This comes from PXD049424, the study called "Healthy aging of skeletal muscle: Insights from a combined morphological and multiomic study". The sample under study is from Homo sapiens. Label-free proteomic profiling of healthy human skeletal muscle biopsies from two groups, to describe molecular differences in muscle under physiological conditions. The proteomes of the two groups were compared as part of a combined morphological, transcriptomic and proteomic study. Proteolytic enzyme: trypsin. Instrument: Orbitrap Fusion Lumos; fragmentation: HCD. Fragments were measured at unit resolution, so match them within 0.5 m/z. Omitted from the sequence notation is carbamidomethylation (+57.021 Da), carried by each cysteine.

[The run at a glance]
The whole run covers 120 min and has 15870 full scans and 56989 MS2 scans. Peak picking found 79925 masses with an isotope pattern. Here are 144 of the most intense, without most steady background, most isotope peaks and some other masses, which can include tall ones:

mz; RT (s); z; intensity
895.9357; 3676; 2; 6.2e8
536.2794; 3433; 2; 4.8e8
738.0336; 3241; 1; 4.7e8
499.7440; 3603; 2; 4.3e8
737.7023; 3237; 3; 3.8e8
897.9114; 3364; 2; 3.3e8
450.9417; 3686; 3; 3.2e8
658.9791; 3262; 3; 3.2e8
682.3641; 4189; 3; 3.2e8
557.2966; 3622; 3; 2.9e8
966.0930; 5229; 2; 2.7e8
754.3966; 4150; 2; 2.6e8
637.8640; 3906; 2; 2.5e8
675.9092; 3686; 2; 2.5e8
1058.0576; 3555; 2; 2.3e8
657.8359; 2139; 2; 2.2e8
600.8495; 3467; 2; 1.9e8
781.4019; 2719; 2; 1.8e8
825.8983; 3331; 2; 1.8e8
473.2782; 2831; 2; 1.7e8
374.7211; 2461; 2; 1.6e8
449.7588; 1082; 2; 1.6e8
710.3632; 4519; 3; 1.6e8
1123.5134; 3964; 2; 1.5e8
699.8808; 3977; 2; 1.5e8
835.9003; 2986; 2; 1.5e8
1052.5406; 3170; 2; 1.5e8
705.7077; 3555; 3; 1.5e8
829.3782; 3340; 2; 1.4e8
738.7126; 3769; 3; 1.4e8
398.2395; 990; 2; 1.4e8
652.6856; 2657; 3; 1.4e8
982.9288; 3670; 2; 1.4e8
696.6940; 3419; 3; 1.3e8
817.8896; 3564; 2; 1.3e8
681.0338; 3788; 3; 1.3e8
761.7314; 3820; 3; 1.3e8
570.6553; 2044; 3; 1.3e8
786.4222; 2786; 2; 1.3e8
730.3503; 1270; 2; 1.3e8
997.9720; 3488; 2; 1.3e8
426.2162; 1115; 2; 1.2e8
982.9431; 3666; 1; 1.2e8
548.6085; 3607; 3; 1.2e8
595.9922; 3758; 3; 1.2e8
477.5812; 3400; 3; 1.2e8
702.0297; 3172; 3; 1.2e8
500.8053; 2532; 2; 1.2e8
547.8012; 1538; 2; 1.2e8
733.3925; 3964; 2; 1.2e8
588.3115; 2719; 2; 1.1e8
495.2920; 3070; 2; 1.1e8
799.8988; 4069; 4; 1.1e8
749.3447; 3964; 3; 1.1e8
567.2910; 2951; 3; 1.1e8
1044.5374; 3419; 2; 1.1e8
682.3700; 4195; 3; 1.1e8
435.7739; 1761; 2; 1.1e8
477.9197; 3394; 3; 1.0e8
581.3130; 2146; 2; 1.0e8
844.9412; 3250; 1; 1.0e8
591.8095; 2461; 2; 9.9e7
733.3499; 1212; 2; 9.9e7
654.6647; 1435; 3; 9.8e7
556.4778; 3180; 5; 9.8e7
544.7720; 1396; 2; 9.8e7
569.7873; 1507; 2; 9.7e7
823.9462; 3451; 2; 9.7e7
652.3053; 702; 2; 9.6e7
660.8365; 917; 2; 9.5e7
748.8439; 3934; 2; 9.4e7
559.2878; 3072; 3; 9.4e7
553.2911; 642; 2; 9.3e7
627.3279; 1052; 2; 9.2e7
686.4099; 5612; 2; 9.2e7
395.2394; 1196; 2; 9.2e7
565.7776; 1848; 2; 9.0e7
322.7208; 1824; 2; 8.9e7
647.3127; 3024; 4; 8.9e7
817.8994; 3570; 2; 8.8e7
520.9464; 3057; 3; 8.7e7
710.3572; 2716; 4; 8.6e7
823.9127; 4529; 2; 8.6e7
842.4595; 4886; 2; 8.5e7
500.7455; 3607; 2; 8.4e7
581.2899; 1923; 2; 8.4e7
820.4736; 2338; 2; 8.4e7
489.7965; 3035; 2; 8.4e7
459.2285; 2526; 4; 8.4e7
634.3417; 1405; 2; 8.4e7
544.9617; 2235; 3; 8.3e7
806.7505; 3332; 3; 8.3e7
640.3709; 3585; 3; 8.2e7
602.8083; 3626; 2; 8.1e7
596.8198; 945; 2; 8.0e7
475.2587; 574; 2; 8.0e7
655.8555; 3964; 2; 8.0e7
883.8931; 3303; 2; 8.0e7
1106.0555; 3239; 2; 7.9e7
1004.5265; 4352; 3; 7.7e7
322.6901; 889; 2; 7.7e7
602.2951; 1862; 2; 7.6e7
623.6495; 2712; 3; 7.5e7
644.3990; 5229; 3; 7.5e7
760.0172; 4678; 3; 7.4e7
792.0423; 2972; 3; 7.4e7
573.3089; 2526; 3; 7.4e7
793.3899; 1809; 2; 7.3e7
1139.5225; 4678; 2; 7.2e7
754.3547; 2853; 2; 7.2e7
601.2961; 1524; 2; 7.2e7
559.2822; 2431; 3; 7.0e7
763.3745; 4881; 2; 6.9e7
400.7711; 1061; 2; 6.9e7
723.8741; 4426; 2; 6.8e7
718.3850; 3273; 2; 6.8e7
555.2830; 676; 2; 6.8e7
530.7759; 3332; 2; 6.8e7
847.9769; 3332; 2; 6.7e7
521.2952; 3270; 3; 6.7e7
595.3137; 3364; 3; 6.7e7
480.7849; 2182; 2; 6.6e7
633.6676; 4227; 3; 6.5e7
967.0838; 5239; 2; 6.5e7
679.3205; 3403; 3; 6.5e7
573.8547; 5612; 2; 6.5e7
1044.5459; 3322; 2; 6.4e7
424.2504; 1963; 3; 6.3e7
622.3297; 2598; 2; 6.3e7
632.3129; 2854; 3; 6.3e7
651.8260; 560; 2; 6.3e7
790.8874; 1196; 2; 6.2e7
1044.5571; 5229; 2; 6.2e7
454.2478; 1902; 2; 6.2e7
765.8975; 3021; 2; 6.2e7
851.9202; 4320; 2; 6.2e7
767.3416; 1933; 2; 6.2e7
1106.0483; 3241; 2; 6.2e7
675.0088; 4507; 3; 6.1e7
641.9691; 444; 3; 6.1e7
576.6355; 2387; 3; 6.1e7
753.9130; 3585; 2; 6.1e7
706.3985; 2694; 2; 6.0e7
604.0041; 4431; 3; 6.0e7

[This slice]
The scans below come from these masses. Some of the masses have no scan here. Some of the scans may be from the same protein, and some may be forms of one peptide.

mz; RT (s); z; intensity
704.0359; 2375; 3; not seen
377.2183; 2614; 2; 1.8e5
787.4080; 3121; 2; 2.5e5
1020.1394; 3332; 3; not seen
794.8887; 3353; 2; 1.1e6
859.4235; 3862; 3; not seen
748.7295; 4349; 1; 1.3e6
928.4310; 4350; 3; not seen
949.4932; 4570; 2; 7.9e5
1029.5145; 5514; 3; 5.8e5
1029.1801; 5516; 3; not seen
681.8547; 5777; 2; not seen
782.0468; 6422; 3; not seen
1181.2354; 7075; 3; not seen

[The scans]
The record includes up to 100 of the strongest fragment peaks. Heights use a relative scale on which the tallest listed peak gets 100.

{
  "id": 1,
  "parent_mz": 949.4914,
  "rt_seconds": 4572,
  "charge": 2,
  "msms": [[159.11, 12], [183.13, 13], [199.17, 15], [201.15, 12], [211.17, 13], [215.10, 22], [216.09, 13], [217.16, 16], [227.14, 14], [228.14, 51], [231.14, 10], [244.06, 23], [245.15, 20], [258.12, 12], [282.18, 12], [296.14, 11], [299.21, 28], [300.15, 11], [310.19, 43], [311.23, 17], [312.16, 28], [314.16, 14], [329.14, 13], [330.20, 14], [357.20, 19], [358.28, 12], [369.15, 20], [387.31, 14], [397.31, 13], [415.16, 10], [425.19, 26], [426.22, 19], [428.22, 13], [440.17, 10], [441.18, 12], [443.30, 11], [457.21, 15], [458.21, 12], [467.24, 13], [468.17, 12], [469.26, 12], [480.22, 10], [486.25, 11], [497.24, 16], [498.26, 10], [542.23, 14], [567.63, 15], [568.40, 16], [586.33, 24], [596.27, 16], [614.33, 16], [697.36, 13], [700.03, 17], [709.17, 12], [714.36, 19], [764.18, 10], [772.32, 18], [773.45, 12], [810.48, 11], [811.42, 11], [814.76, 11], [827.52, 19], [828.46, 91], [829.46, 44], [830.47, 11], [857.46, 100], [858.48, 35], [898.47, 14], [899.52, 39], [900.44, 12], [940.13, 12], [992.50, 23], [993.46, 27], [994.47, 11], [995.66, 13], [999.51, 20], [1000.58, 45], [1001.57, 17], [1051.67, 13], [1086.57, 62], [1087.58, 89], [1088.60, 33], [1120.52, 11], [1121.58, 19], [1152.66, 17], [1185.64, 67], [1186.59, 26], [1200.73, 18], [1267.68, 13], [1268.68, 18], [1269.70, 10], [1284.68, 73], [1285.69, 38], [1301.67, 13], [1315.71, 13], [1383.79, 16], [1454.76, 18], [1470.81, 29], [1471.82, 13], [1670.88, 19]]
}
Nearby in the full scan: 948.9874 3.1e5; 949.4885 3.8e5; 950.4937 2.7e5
Peak assignments: {"1284.68": "y11", "1185.64": "y10", "1086.57": "y9", "228.14": "b2", "1000.58": "b10", "310.19": "y2", "899.52": "b9", "1285.69": "y11 M+1", "1470.81": "y13", "299.21": "b3", "1186.59": "y10 M+1", "586.33": "y4", "999.51": "y8", "827.52": "y6", "714.36": "y5", "1670.88": "y15", "1001.57": "b10 M+1", "497.24": "b5-H2O", "614.33": "b6", "596.27": "b6-H2O", "1383.79": "y12", "457.21": "y3", "898.47": "y7", "428.22": "b4", "1471.82": "y13 M+1", "211.17": "b2-NH3", "697.36": "y5-NH3", "1267.68": "y11-NH3", "900.44": "b9 M+1", "282.18": "b3-NH3", "810.48": "y6-NH3"}
ID: VQAESVVVSTAIQEFYK (prob. 90%)

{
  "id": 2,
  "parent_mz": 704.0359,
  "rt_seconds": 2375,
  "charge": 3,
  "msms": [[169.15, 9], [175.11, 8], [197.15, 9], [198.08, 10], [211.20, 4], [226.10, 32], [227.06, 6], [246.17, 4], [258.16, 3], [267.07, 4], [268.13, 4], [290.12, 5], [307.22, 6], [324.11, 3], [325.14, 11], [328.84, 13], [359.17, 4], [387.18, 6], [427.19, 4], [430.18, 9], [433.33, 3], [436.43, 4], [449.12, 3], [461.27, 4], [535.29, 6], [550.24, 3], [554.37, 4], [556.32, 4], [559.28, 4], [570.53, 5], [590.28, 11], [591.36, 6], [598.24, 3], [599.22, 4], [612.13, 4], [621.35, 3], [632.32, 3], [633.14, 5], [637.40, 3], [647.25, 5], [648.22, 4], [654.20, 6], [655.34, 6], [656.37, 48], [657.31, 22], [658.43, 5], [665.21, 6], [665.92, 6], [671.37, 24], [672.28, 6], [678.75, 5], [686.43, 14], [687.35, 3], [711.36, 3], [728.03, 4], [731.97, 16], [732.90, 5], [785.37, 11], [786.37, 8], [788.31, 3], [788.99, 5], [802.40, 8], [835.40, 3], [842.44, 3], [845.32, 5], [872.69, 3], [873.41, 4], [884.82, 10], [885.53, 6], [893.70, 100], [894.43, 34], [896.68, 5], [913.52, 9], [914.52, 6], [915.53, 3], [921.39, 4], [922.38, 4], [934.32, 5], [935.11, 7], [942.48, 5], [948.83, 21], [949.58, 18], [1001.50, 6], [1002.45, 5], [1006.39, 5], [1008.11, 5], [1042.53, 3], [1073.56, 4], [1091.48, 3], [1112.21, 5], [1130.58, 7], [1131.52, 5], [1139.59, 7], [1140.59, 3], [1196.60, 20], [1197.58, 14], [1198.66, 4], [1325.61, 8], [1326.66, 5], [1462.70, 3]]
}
Peak assignments: {"893.70": "y16++", "656.37": "y6", "671.37": "y18+++", "657.31": "y6 M+1", "1196.60": "y11", "731.97": "y13++", "328.84": "y6++", "325.14": "b3", "785.37": "y7", "884.82": "y16-NH3++ or y16-H2O++", "169.15": "a2", "913.52": "y8", "430.18": "y4", "197.15": "b2", "1325.61": "y12 or b12", "175.11": "y1", "1139.59": "y10", "535.29": "b5", "359.17": "y3", "728.03": "b13++", "246.17": "y2", "559.28": "y5", "1042.53": "y9", "1462.70": "y13", "1140.59": "y10 M+1"}
ID: VPQPLLHEGPEQEPEAIAR (prob. 99%)

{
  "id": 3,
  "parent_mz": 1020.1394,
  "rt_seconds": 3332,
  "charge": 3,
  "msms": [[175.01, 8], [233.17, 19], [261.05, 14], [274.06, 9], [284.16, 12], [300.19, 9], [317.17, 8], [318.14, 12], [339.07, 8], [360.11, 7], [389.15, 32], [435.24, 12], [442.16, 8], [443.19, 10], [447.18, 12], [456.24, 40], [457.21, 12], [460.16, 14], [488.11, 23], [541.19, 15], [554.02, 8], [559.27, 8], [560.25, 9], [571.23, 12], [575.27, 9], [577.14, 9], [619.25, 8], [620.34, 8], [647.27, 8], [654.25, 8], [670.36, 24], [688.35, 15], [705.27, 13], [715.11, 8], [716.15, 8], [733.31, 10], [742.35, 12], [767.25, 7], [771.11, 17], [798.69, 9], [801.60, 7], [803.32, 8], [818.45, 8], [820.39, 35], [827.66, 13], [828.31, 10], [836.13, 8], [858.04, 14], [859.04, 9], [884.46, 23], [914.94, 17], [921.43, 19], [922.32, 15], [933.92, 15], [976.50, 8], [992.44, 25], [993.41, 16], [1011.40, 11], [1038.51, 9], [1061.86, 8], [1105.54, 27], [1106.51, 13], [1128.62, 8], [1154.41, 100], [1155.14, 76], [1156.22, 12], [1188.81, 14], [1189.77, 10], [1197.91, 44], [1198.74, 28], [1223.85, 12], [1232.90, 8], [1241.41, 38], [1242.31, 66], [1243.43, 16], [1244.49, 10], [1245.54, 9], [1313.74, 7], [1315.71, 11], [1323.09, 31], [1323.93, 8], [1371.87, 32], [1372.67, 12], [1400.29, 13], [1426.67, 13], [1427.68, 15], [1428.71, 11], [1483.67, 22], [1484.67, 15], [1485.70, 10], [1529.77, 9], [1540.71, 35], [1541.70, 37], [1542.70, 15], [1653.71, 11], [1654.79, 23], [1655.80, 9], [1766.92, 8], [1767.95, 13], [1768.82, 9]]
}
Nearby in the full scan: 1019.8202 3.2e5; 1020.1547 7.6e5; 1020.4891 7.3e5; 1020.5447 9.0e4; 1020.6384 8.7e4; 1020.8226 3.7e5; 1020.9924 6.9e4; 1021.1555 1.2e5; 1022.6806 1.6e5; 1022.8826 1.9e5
Peak assignments: none
ID: not identified

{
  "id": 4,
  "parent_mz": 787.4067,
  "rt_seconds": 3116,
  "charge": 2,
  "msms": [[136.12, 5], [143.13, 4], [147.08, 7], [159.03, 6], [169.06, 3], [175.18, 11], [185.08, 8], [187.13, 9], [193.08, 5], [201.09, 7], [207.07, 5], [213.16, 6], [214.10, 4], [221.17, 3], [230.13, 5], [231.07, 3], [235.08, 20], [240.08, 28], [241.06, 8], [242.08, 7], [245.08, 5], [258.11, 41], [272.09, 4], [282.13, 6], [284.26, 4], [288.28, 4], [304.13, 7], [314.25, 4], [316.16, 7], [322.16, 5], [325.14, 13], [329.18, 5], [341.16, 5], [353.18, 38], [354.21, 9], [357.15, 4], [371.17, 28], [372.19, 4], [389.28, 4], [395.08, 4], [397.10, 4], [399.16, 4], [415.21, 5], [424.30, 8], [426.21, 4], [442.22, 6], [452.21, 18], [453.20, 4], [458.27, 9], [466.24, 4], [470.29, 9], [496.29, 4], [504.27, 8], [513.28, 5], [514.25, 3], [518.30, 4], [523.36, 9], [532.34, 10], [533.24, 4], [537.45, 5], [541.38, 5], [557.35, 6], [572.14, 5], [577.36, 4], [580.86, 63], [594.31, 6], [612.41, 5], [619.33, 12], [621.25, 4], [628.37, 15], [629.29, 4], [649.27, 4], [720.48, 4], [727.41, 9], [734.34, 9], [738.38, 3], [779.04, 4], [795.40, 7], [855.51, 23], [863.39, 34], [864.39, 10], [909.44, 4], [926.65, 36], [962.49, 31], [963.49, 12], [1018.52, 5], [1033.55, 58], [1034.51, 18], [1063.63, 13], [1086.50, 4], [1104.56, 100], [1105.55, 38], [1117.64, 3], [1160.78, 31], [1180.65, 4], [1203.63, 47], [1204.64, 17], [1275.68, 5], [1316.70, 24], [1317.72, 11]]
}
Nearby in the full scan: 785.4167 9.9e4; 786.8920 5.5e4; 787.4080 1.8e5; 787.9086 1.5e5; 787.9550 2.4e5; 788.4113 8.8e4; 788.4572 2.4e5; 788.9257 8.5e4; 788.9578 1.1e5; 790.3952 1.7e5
Peak assignments: {"1104.56": "y10", "1033.55": "y9", "1203.63": "y11", "258.11": "b2", "353.18": "b3-H2O", "1105.55": "y10 M+1", "863.39": "y7", "962.49": "y8", "240.08": "b2-H2O", "371.17": "b3", "1316.70": "y12", "452.21": "b4-H2O", "1034.51": "y9 M+1", "1204.64": "y11 M+1", "963.49": "y8 M+1", "619.33": "y5", "1317.72": "y12 M+1", "175.18": "y1", "864.39": "y7 M+1", "734.34": "y6", "470.29": "b4", "523.36": "b5-H2O", "304.13": "y2", "442.22": "a4", "594.31": "b6-H2O", "612.41": "b6", "513.28": "a5", "541.38": "b5", "230.13": "a2", "372.19": "b3 M+1", "399.16": "y3-H2O", "518.30": "y4", "1086.50": "y10-H2O"}
ID: EQLVAAVEDTTLER (prob. 99%)

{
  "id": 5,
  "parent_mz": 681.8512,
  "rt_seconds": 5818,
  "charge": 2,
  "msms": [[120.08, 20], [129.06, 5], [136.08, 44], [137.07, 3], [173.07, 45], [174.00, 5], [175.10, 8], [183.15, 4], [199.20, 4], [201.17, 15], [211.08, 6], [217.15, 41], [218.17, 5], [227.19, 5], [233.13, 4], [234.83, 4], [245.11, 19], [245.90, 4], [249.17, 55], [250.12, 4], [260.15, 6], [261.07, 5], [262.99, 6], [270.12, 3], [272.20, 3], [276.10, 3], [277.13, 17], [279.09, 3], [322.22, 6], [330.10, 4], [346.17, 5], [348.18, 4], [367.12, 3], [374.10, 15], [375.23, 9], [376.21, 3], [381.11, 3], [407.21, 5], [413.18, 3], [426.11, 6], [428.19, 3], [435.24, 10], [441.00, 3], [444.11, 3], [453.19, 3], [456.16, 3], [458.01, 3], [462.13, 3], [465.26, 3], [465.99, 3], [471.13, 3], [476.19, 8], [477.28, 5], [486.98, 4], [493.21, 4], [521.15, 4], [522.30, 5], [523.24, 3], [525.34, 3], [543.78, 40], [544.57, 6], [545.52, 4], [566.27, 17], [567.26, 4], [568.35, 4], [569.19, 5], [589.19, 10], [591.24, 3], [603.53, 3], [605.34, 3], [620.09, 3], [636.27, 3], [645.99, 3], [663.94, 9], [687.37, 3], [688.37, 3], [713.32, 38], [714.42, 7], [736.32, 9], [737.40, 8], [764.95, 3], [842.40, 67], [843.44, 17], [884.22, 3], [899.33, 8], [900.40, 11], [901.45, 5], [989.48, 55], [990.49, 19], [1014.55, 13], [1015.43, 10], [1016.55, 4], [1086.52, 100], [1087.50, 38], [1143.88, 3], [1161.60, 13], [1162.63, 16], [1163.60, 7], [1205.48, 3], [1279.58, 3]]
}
Peak assignments: {"1086.52": "y8", "842.40": "y6", "249.17": "a2", "989.48": "y7", "543.78": "y8++", "1087.50": "y8 M+1", "713.32": "y5", "120.08": "imm(F)", "990.49": "y7 M+1", "277.13": "b2", "566.27": "y4", "843.44": "y6 M+1", "374.10": "b3", "900.40": "a7", "435.24": "y3", "175.10": "y1", "714.42": "y5 M+1", "322.22": "y2", "346.17": "a3", "493.21": "a4", "521.15": "b4", "567.26": "y4 M+1"}
ID: YLPFEFMIFR (prob. 99%)

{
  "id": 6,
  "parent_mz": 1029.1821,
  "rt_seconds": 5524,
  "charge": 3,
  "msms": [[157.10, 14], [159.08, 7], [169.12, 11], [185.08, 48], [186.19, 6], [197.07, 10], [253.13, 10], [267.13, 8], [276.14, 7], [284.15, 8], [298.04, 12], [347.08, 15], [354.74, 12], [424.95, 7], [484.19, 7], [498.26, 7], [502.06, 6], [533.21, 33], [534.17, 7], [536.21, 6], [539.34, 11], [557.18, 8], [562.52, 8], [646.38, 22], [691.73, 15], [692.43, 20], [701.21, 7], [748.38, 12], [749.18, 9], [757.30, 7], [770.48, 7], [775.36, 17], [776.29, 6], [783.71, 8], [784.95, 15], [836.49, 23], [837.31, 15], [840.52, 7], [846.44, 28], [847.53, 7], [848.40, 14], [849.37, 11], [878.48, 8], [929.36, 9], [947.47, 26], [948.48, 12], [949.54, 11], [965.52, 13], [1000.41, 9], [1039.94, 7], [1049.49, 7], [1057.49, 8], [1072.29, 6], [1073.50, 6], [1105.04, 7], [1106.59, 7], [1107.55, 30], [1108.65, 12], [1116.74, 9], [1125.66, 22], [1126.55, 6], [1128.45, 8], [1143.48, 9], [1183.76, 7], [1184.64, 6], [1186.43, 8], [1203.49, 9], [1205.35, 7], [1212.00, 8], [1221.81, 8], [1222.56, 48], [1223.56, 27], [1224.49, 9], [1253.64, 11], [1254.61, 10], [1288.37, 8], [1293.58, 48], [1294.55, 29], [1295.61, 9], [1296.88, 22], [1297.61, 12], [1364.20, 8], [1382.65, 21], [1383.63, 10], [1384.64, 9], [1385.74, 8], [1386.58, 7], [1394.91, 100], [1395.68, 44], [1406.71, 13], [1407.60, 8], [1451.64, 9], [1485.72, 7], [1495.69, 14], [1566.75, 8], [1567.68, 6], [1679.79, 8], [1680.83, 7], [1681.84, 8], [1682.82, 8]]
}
Peak assignments: {"1394.91": "y24++", "1293.58": "y12", "1222.56": "y11", "185.08": "b2", "533.21": "y5", "1107.55": "y10", "1294.55": "y12 M+1", "846.44": "y8", "1223.56": "y11 M+1", "947.47": "y9", "836.49": "b7", "1125.66": "y20++", "1296.88": "y22++ or b23-H2O++", "646.38": "y6", "775.36": "y7", "347.08": "y3", "837.31": "b7 M+1", "157.10": "a2", "1406.71": "y13", "948.48": "y9 M+1", "298.04": "b3", "1108.65": "y10 M+1", "1203.49": "y21++", "1451.64": "y25++", "1407.60": "y13 M+1", "1679.79": "b14", "267.13": "y5++", "534.17": "y5 M+1", "159.08": "imm(W)", "840.52": "b14++", "847.53": "y8 M+1", "757.30": "y7-H2O", "1680.83": "b14 M+1", "776.29": "y7 M+1"}
ID: LALPVWRPPDFEEELADCTAELGETVK (prob. 99%)

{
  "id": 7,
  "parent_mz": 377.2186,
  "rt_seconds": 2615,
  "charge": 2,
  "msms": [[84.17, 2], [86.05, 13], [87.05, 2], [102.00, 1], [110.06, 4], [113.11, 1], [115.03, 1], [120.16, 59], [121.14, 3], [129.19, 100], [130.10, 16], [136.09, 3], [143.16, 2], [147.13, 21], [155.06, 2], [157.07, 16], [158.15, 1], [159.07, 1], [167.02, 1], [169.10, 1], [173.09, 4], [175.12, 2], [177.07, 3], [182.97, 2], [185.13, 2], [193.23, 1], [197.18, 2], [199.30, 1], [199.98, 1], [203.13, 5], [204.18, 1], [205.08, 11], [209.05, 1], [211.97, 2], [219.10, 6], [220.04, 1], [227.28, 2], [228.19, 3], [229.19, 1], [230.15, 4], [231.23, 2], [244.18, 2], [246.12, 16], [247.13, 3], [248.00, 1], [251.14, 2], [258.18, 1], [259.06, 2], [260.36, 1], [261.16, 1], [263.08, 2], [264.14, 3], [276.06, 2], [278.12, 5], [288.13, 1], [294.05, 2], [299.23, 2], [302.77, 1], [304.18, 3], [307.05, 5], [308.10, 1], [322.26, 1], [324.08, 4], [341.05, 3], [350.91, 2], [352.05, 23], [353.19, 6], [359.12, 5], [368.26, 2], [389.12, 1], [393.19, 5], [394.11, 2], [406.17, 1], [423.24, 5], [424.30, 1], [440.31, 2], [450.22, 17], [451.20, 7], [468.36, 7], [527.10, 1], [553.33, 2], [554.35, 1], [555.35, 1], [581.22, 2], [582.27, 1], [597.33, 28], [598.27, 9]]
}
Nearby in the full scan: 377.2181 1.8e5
Peak assignments: {"129.19": "a2", "120.16": "imm(F)", "597.33": "y5", "147.13": "y1", "450.22": "y4", "246.12": "y2", "157.07": "b2", "598.27": "y5 M+1", "451.20": "y4 M+1", "393.19": "y3", "304.18": "b3", "228.19": "y2-H2O"}
ID: GVFGFVK (prob. 95%)

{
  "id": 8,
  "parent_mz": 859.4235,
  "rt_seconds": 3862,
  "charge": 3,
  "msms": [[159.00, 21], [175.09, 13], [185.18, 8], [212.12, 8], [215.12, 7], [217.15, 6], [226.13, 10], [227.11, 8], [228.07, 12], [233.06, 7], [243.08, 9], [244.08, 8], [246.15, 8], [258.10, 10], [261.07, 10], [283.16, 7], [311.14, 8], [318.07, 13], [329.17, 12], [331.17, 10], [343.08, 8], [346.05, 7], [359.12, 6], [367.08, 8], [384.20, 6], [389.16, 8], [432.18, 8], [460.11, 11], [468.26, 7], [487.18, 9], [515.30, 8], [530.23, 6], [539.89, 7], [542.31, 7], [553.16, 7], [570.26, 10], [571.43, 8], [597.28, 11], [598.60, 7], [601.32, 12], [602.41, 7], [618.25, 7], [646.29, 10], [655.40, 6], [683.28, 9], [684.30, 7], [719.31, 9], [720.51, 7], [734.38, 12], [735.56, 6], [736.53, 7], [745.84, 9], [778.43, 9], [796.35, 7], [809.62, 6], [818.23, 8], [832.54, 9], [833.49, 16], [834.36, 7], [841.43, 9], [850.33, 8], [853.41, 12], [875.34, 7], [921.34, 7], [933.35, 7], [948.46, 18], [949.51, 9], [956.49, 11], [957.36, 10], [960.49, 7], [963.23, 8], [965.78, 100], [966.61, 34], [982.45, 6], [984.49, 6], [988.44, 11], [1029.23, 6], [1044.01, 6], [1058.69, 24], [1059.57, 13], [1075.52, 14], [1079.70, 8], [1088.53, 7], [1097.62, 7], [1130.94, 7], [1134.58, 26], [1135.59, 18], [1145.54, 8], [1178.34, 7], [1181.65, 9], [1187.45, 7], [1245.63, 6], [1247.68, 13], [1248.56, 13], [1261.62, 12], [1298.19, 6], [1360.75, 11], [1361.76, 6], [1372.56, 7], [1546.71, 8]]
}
Peak assignments: {"965.78": "y18++", "1134.58": "y9", "1058.69": "y19++", "159.00": "imm(W)", "948.46": "y8", "1135.59": "y9 M+1", "833.49": "y7", "1247.68": "y10", "175.09": "y1", "318.07": "b3", "1248.56": "y10 M+1", "734.38": "y6", "1360.75": "y11", "956.49": "y18-H2O++", "460.11": "b5", "597.28": "y5", "646.29": "b6", "261.07": "b2", "949.51": "y8 M+1", "243.08": "b2-H2O", "745.84": "y12++", "515.30": "b11++", "432.18": "a5", "389.16": "b4", "1546.71": "y13", "618.25": "a6", "233.06": "a2", "834.36": "y7 M+1", "921.34": "b18++", "1361.76": "y11 M+1", "735.56": "y6 M+1"}
ID: MEGAAWPGAGTGELLWDVHSHVVR picked at isotope +1 (prob. 99%)

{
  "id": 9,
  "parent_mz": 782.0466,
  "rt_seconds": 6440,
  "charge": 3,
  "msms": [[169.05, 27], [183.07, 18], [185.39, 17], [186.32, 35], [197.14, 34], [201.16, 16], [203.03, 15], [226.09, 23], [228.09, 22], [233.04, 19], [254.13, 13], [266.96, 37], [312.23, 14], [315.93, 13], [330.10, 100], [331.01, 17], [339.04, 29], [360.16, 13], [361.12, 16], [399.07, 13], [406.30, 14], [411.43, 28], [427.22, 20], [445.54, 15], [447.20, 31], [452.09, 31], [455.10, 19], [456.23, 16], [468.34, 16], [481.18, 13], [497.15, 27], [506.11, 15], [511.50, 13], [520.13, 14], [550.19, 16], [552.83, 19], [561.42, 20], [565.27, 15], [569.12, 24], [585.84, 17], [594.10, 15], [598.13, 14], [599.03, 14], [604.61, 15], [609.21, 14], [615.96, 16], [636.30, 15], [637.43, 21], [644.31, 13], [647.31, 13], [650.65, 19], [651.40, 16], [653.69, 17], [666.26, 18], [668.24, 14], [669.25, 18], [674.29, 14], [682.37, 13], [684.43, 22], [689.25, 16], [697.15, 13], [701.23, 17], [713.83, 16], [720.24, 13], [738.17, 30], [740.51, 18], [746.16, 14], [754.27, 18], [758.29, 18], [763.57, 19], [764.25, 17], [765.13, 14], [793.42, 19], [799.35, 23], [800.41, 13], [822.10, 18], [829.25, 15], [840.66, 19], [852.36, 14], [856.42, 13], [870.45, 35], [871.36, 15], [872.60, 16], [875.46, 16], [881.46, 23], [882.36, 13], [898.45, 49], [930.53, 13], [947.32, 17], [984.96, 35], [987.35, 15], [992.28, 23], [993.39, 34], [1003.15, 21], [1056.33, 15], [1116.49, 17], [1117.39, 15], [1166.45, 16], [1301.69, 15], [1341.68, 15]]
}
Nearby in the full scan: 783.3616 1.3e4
Peak assignments: {"993.39": "b10", "468.34": "b5", "565.27": "b6", "1056.33": "b20++", "312.23": "b3"}
ID: TPLGVPRQSGRPGCCGGRCGGR picked at isotope +2 (prob. 25%)

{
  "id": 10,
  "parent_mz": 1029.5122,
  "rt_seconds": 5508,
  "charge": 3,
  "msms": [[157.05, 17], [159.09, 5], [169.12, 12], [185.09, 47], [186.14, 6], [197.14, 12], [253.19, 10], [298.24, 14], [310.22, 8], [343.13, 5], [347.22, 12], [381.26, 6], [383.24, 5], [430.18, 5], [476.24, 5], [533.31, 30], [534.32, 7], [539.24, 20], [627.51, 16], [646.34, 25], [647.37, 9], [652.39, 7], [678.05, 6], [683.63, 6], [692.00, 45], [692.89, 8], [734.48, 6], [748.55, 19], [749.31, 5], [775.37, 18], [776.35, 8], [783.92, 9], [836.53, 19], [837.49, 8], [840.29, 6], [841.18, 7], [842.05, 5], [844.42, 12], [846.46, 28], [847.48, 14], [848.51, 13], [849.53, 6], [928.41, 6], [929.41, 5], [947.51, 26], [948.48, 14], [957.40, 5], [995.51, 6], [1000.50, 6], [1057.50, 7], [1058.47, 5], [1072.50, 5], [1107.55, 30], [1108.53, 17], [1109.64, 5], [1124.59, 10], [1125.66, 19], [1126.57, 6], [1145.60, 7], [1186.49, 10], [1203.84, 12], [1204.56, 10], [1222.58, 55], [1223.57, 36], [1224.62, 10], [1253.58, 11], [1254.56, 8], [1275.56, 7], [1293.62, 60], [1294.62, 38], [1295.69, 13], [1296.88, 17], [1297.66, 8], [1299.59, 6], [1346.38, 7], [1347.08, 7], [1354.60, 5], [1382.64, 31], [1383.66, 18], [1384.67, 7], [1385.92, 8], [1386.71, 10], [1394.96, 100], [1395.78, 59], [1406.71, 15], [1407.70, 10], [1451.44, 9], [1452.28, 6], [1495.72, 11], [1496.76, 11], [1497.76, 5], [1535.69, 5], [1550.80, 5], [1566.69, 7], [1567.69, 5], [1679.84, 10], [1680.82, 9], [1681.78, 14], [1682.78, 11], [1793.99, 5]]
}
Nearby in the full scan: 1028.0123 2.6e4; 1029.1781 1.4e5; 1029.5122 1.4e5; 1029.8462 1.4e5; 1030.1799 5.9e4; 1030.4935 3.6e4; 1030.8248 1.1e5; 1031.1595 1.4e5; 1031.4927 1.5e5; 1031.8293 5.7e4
Peak assignments: {"1394.96": "y24++", "1293.62": "y12", "1222.58": "y11", "185.09": "b2", "1294.62": "y12 M+1", "1223.57": "y11 M+1", "1107.55": "y10", "533.31": "y5", "846.46": "y8", "947.51": "y9", "646.34": "y6", "836.53": "b7", "1125.66": "y20++", "775.37": "y7", "1296.88": "y22++ or b23-H2O++", "1108.53": "y10 M+1", "157.05": "a2", "1406.71": "y13", "847.48": "y8 M+1", "298.24": "b3", "948.48": "y9 M+1", "347.22": "y3", "1203.84": "y21++", "1204.56": "y11-H2O", "1407.70": "y13 M+1", "1679.84": "b14", "1680.82": "b14 M+1", "647.37": "y6 M+1", "1451.44": "y25++", "837.49": "b7 M+1", "776.35": "y7 M+1", "652.39": "a6", "534.32": "y5 M+1", "1346.38": "y23++", "1145.60": "b10", "1275.56": "y12-H2O", "1535.69": "y14", "1550.80": "b13", "476.24": "y4", "159.09": "imm(W)"}
ID: LALPVWRPPDFEEELADCTAELGETVK picked at isotope +1 (prob. 90%)

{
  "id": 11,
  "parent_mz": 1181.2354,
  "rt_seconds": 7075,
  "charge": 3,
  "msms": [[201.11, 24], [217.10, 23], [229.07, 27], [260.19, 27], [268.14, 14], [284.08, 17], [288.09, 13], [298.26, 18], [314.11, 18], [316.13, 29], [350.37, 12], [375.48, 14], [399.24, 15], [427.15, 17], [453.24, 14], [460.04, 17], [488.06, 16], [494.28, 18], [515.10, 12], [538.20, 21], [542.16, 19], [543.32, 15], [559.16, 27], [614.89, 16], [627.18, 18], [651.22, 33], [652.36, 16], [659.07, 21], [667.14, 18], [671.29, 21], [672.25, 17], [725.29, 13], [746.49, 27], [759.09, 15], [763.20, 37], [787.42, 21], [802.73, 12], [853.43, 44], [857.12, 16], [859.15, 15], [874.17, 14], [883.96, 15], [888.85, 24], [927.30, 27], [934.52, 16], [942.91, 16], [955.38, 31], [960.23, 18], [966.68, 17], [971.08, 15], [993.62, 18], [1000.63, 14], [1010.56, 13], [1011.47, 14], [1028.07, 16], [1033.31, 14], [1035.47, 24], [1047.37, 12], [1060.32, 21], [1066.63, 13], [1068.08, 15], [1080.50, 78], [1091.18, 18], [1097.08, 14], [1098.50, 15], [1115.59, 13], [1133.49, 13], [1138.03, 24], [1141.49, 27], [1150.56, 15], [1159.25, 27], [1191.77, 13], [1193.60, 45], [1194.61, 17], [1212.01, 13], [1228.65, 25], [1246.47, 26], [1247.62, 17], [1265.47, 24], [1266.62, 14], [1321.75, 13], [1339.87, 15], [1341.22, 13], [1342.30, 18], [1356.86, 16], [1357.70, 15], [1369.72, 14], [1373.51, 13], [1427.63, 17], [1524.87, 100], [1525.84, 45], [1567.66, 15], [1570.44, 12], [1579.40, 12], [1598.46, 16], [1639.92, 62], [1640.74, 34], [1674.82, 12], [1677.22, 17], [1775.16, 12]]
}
Peak assignments: {"1524.87": "y13", "1080.50": "y9", "1639.92": "y14", "1193.60": "y10", "1525.84": "y13 M+1", "853.43": "y7", "763.20": "y13++", "1640.74": "y14 M+1", "651.22": "y5", "316.13": "b3", "260.19": "y2", "1141.49": "b12-H2O", "559.16": "b6", "229.07": "b2", "927.30": "b10-H2O", "1246.47": "b13", "201.11": "a2", "538.20": "y4", "1194.61": "y10 M+1", "427.15": "y7++", "1427.63": "y12 or y26++", "1247.62": "b13 M+1", "652.36": "y5 M+1", "488.06": "b5", "942.91": "b19-H2O++", "934.52": "y16++", "1356.86": "y24++", "288.09": "a3", "1674.82": "b17"}
ID: DLSGDAEAADTISLDISEVDPAYLNLSDLYDIK (prob. 99%)

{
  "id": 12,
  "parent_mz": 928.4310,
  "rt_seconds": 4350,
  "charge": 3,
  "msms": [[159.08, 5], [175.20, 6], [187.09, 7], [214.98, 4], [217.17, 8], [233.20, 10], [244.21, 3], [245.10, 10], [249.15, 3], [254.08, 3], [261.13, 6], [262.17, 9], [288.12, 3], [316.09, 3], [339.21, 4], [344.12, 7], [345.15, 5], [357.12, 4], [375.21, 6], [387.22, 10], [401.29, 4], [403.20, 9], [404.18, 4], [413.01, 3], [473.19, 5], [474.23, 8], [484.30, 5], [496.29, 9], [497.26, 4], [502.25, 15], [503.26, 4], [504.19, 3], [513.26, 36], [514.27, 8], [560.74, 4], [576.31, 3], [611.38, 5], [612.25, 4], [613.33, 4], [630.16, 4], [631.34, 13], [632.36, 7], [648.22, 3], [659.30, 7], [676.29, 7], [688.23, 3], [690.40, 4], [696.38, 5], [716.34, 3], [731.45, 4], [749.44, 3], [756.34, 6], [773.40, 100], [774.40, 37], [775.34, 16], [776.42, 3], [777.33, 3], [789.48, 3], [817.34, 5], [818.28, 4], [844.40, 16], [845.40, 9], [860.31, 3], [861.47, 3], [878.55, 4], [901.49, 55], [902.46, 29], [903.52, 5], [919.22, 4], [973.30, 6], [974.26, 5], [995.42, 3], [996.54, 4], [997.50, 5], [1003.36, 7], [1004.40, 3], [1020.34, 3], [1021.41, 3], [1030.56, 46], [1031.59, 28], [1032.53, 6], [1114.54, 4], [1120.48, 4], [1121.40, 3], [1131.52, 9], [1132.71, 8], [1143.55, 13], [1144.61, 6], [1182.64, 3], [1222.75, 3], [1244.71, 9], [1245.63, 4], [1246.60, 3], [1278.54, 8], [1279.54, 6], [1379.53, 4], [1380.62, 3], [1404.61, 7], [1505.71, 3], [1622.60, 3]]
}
Peak assignments: {"773.40": "y6", "901.49": "y8", "1030.56": "y9", "774.40": "y6 M+1", "513.26": "y4", "902.46": "y8 M+1", "1031.59": "y9 M+1", "844.40": "y7", "502.25": "b5", "631.34": "b6", "1143.55": "y10", "387.22": "y6++", "845.40": "y7 M+1", "1131.52": "b11", "403.20": "b4", "1244.71": "y11", "496.29": "y4-NH3", "514.27": "y4 M+1", "1132.71": "b11 M+1", "1278.54": "b12", "1003.36": "b10", "676.29": "y5", "632.36": "b6 M+1", "659.30": "y5-NH3", "1404.61": "y12", "1144.61": "y10 M+1", "175.20": "y1", "375.21": "a4", "1279.54": "b12 M+1", "817.34": "b8", "159.08": "b2", "484.30": "b5-H2O", "503.26": "b5 M+1", "613.33": "b6-H2O", "1245.63": "y11 M+1", "690.40": "b13++", "1379.53": "b13", "1505.71": "y13", "688.23": "b7", "1380.62": "b13 M+1", "1004.40": "b10 M+1", "288.12": "y2"}
ID: ASPFVEGEDAQFTCTIEGAPYPQIR (prob. 90%)

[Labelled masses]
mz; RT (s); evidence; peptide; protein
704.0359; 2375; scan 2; VPQPLLHEGPEQEPEAIAR; OBSCN
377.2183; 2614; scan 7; GVFGFVK; OBSCN
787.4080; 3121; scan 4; EQLVAAVEDTTLER; OBSCN
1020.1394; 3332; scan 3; not assigned; -
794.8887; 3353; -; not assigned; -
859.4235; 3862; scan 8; MEGAAWPGAGTGELLWDVHSHVVR picked at isotope +1; OBSCN
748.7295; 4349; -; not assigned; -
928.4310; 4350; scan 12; ASPFVEGEDAQFTCTIEGAPYPQIR; OBSCN
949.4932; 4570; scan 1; VQAESVVVSTAIQEFYK; OBSCN
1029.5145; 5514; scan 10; LALPVWRPPDFEEELADCTAELGETVK picked at isotope +1; OBSCN
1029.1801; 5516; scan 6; LALPVWRPPDFEEELADCTAELGETVK; OBSCN
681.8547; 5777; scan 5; YLPFEFMIFR; OBSCN
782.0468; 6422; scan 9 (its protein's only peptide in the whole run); TPLGVPRQSGRPGCCGGRCGGR picked at isotope +2 (only a guess); TRPM4, if the peptide is right (rests on one peptide)
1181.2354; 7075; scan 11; DLSGDAEAADTISLDISEVDPAYLNLSDLYDIK; OBSCN

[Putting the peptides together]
- Scans 1, 2, 4, 5, 6, 7, 8, 10, 11 and 12: 9 peptides of Obscurin (OBSCN, Q5VST9). These scans cover residues 5789-5805, 6006-6032, 6116-6140, 6213-6226, 6286-6304, 6314-6337, 6477-6483 and 7284-7326 of its 7968 residues.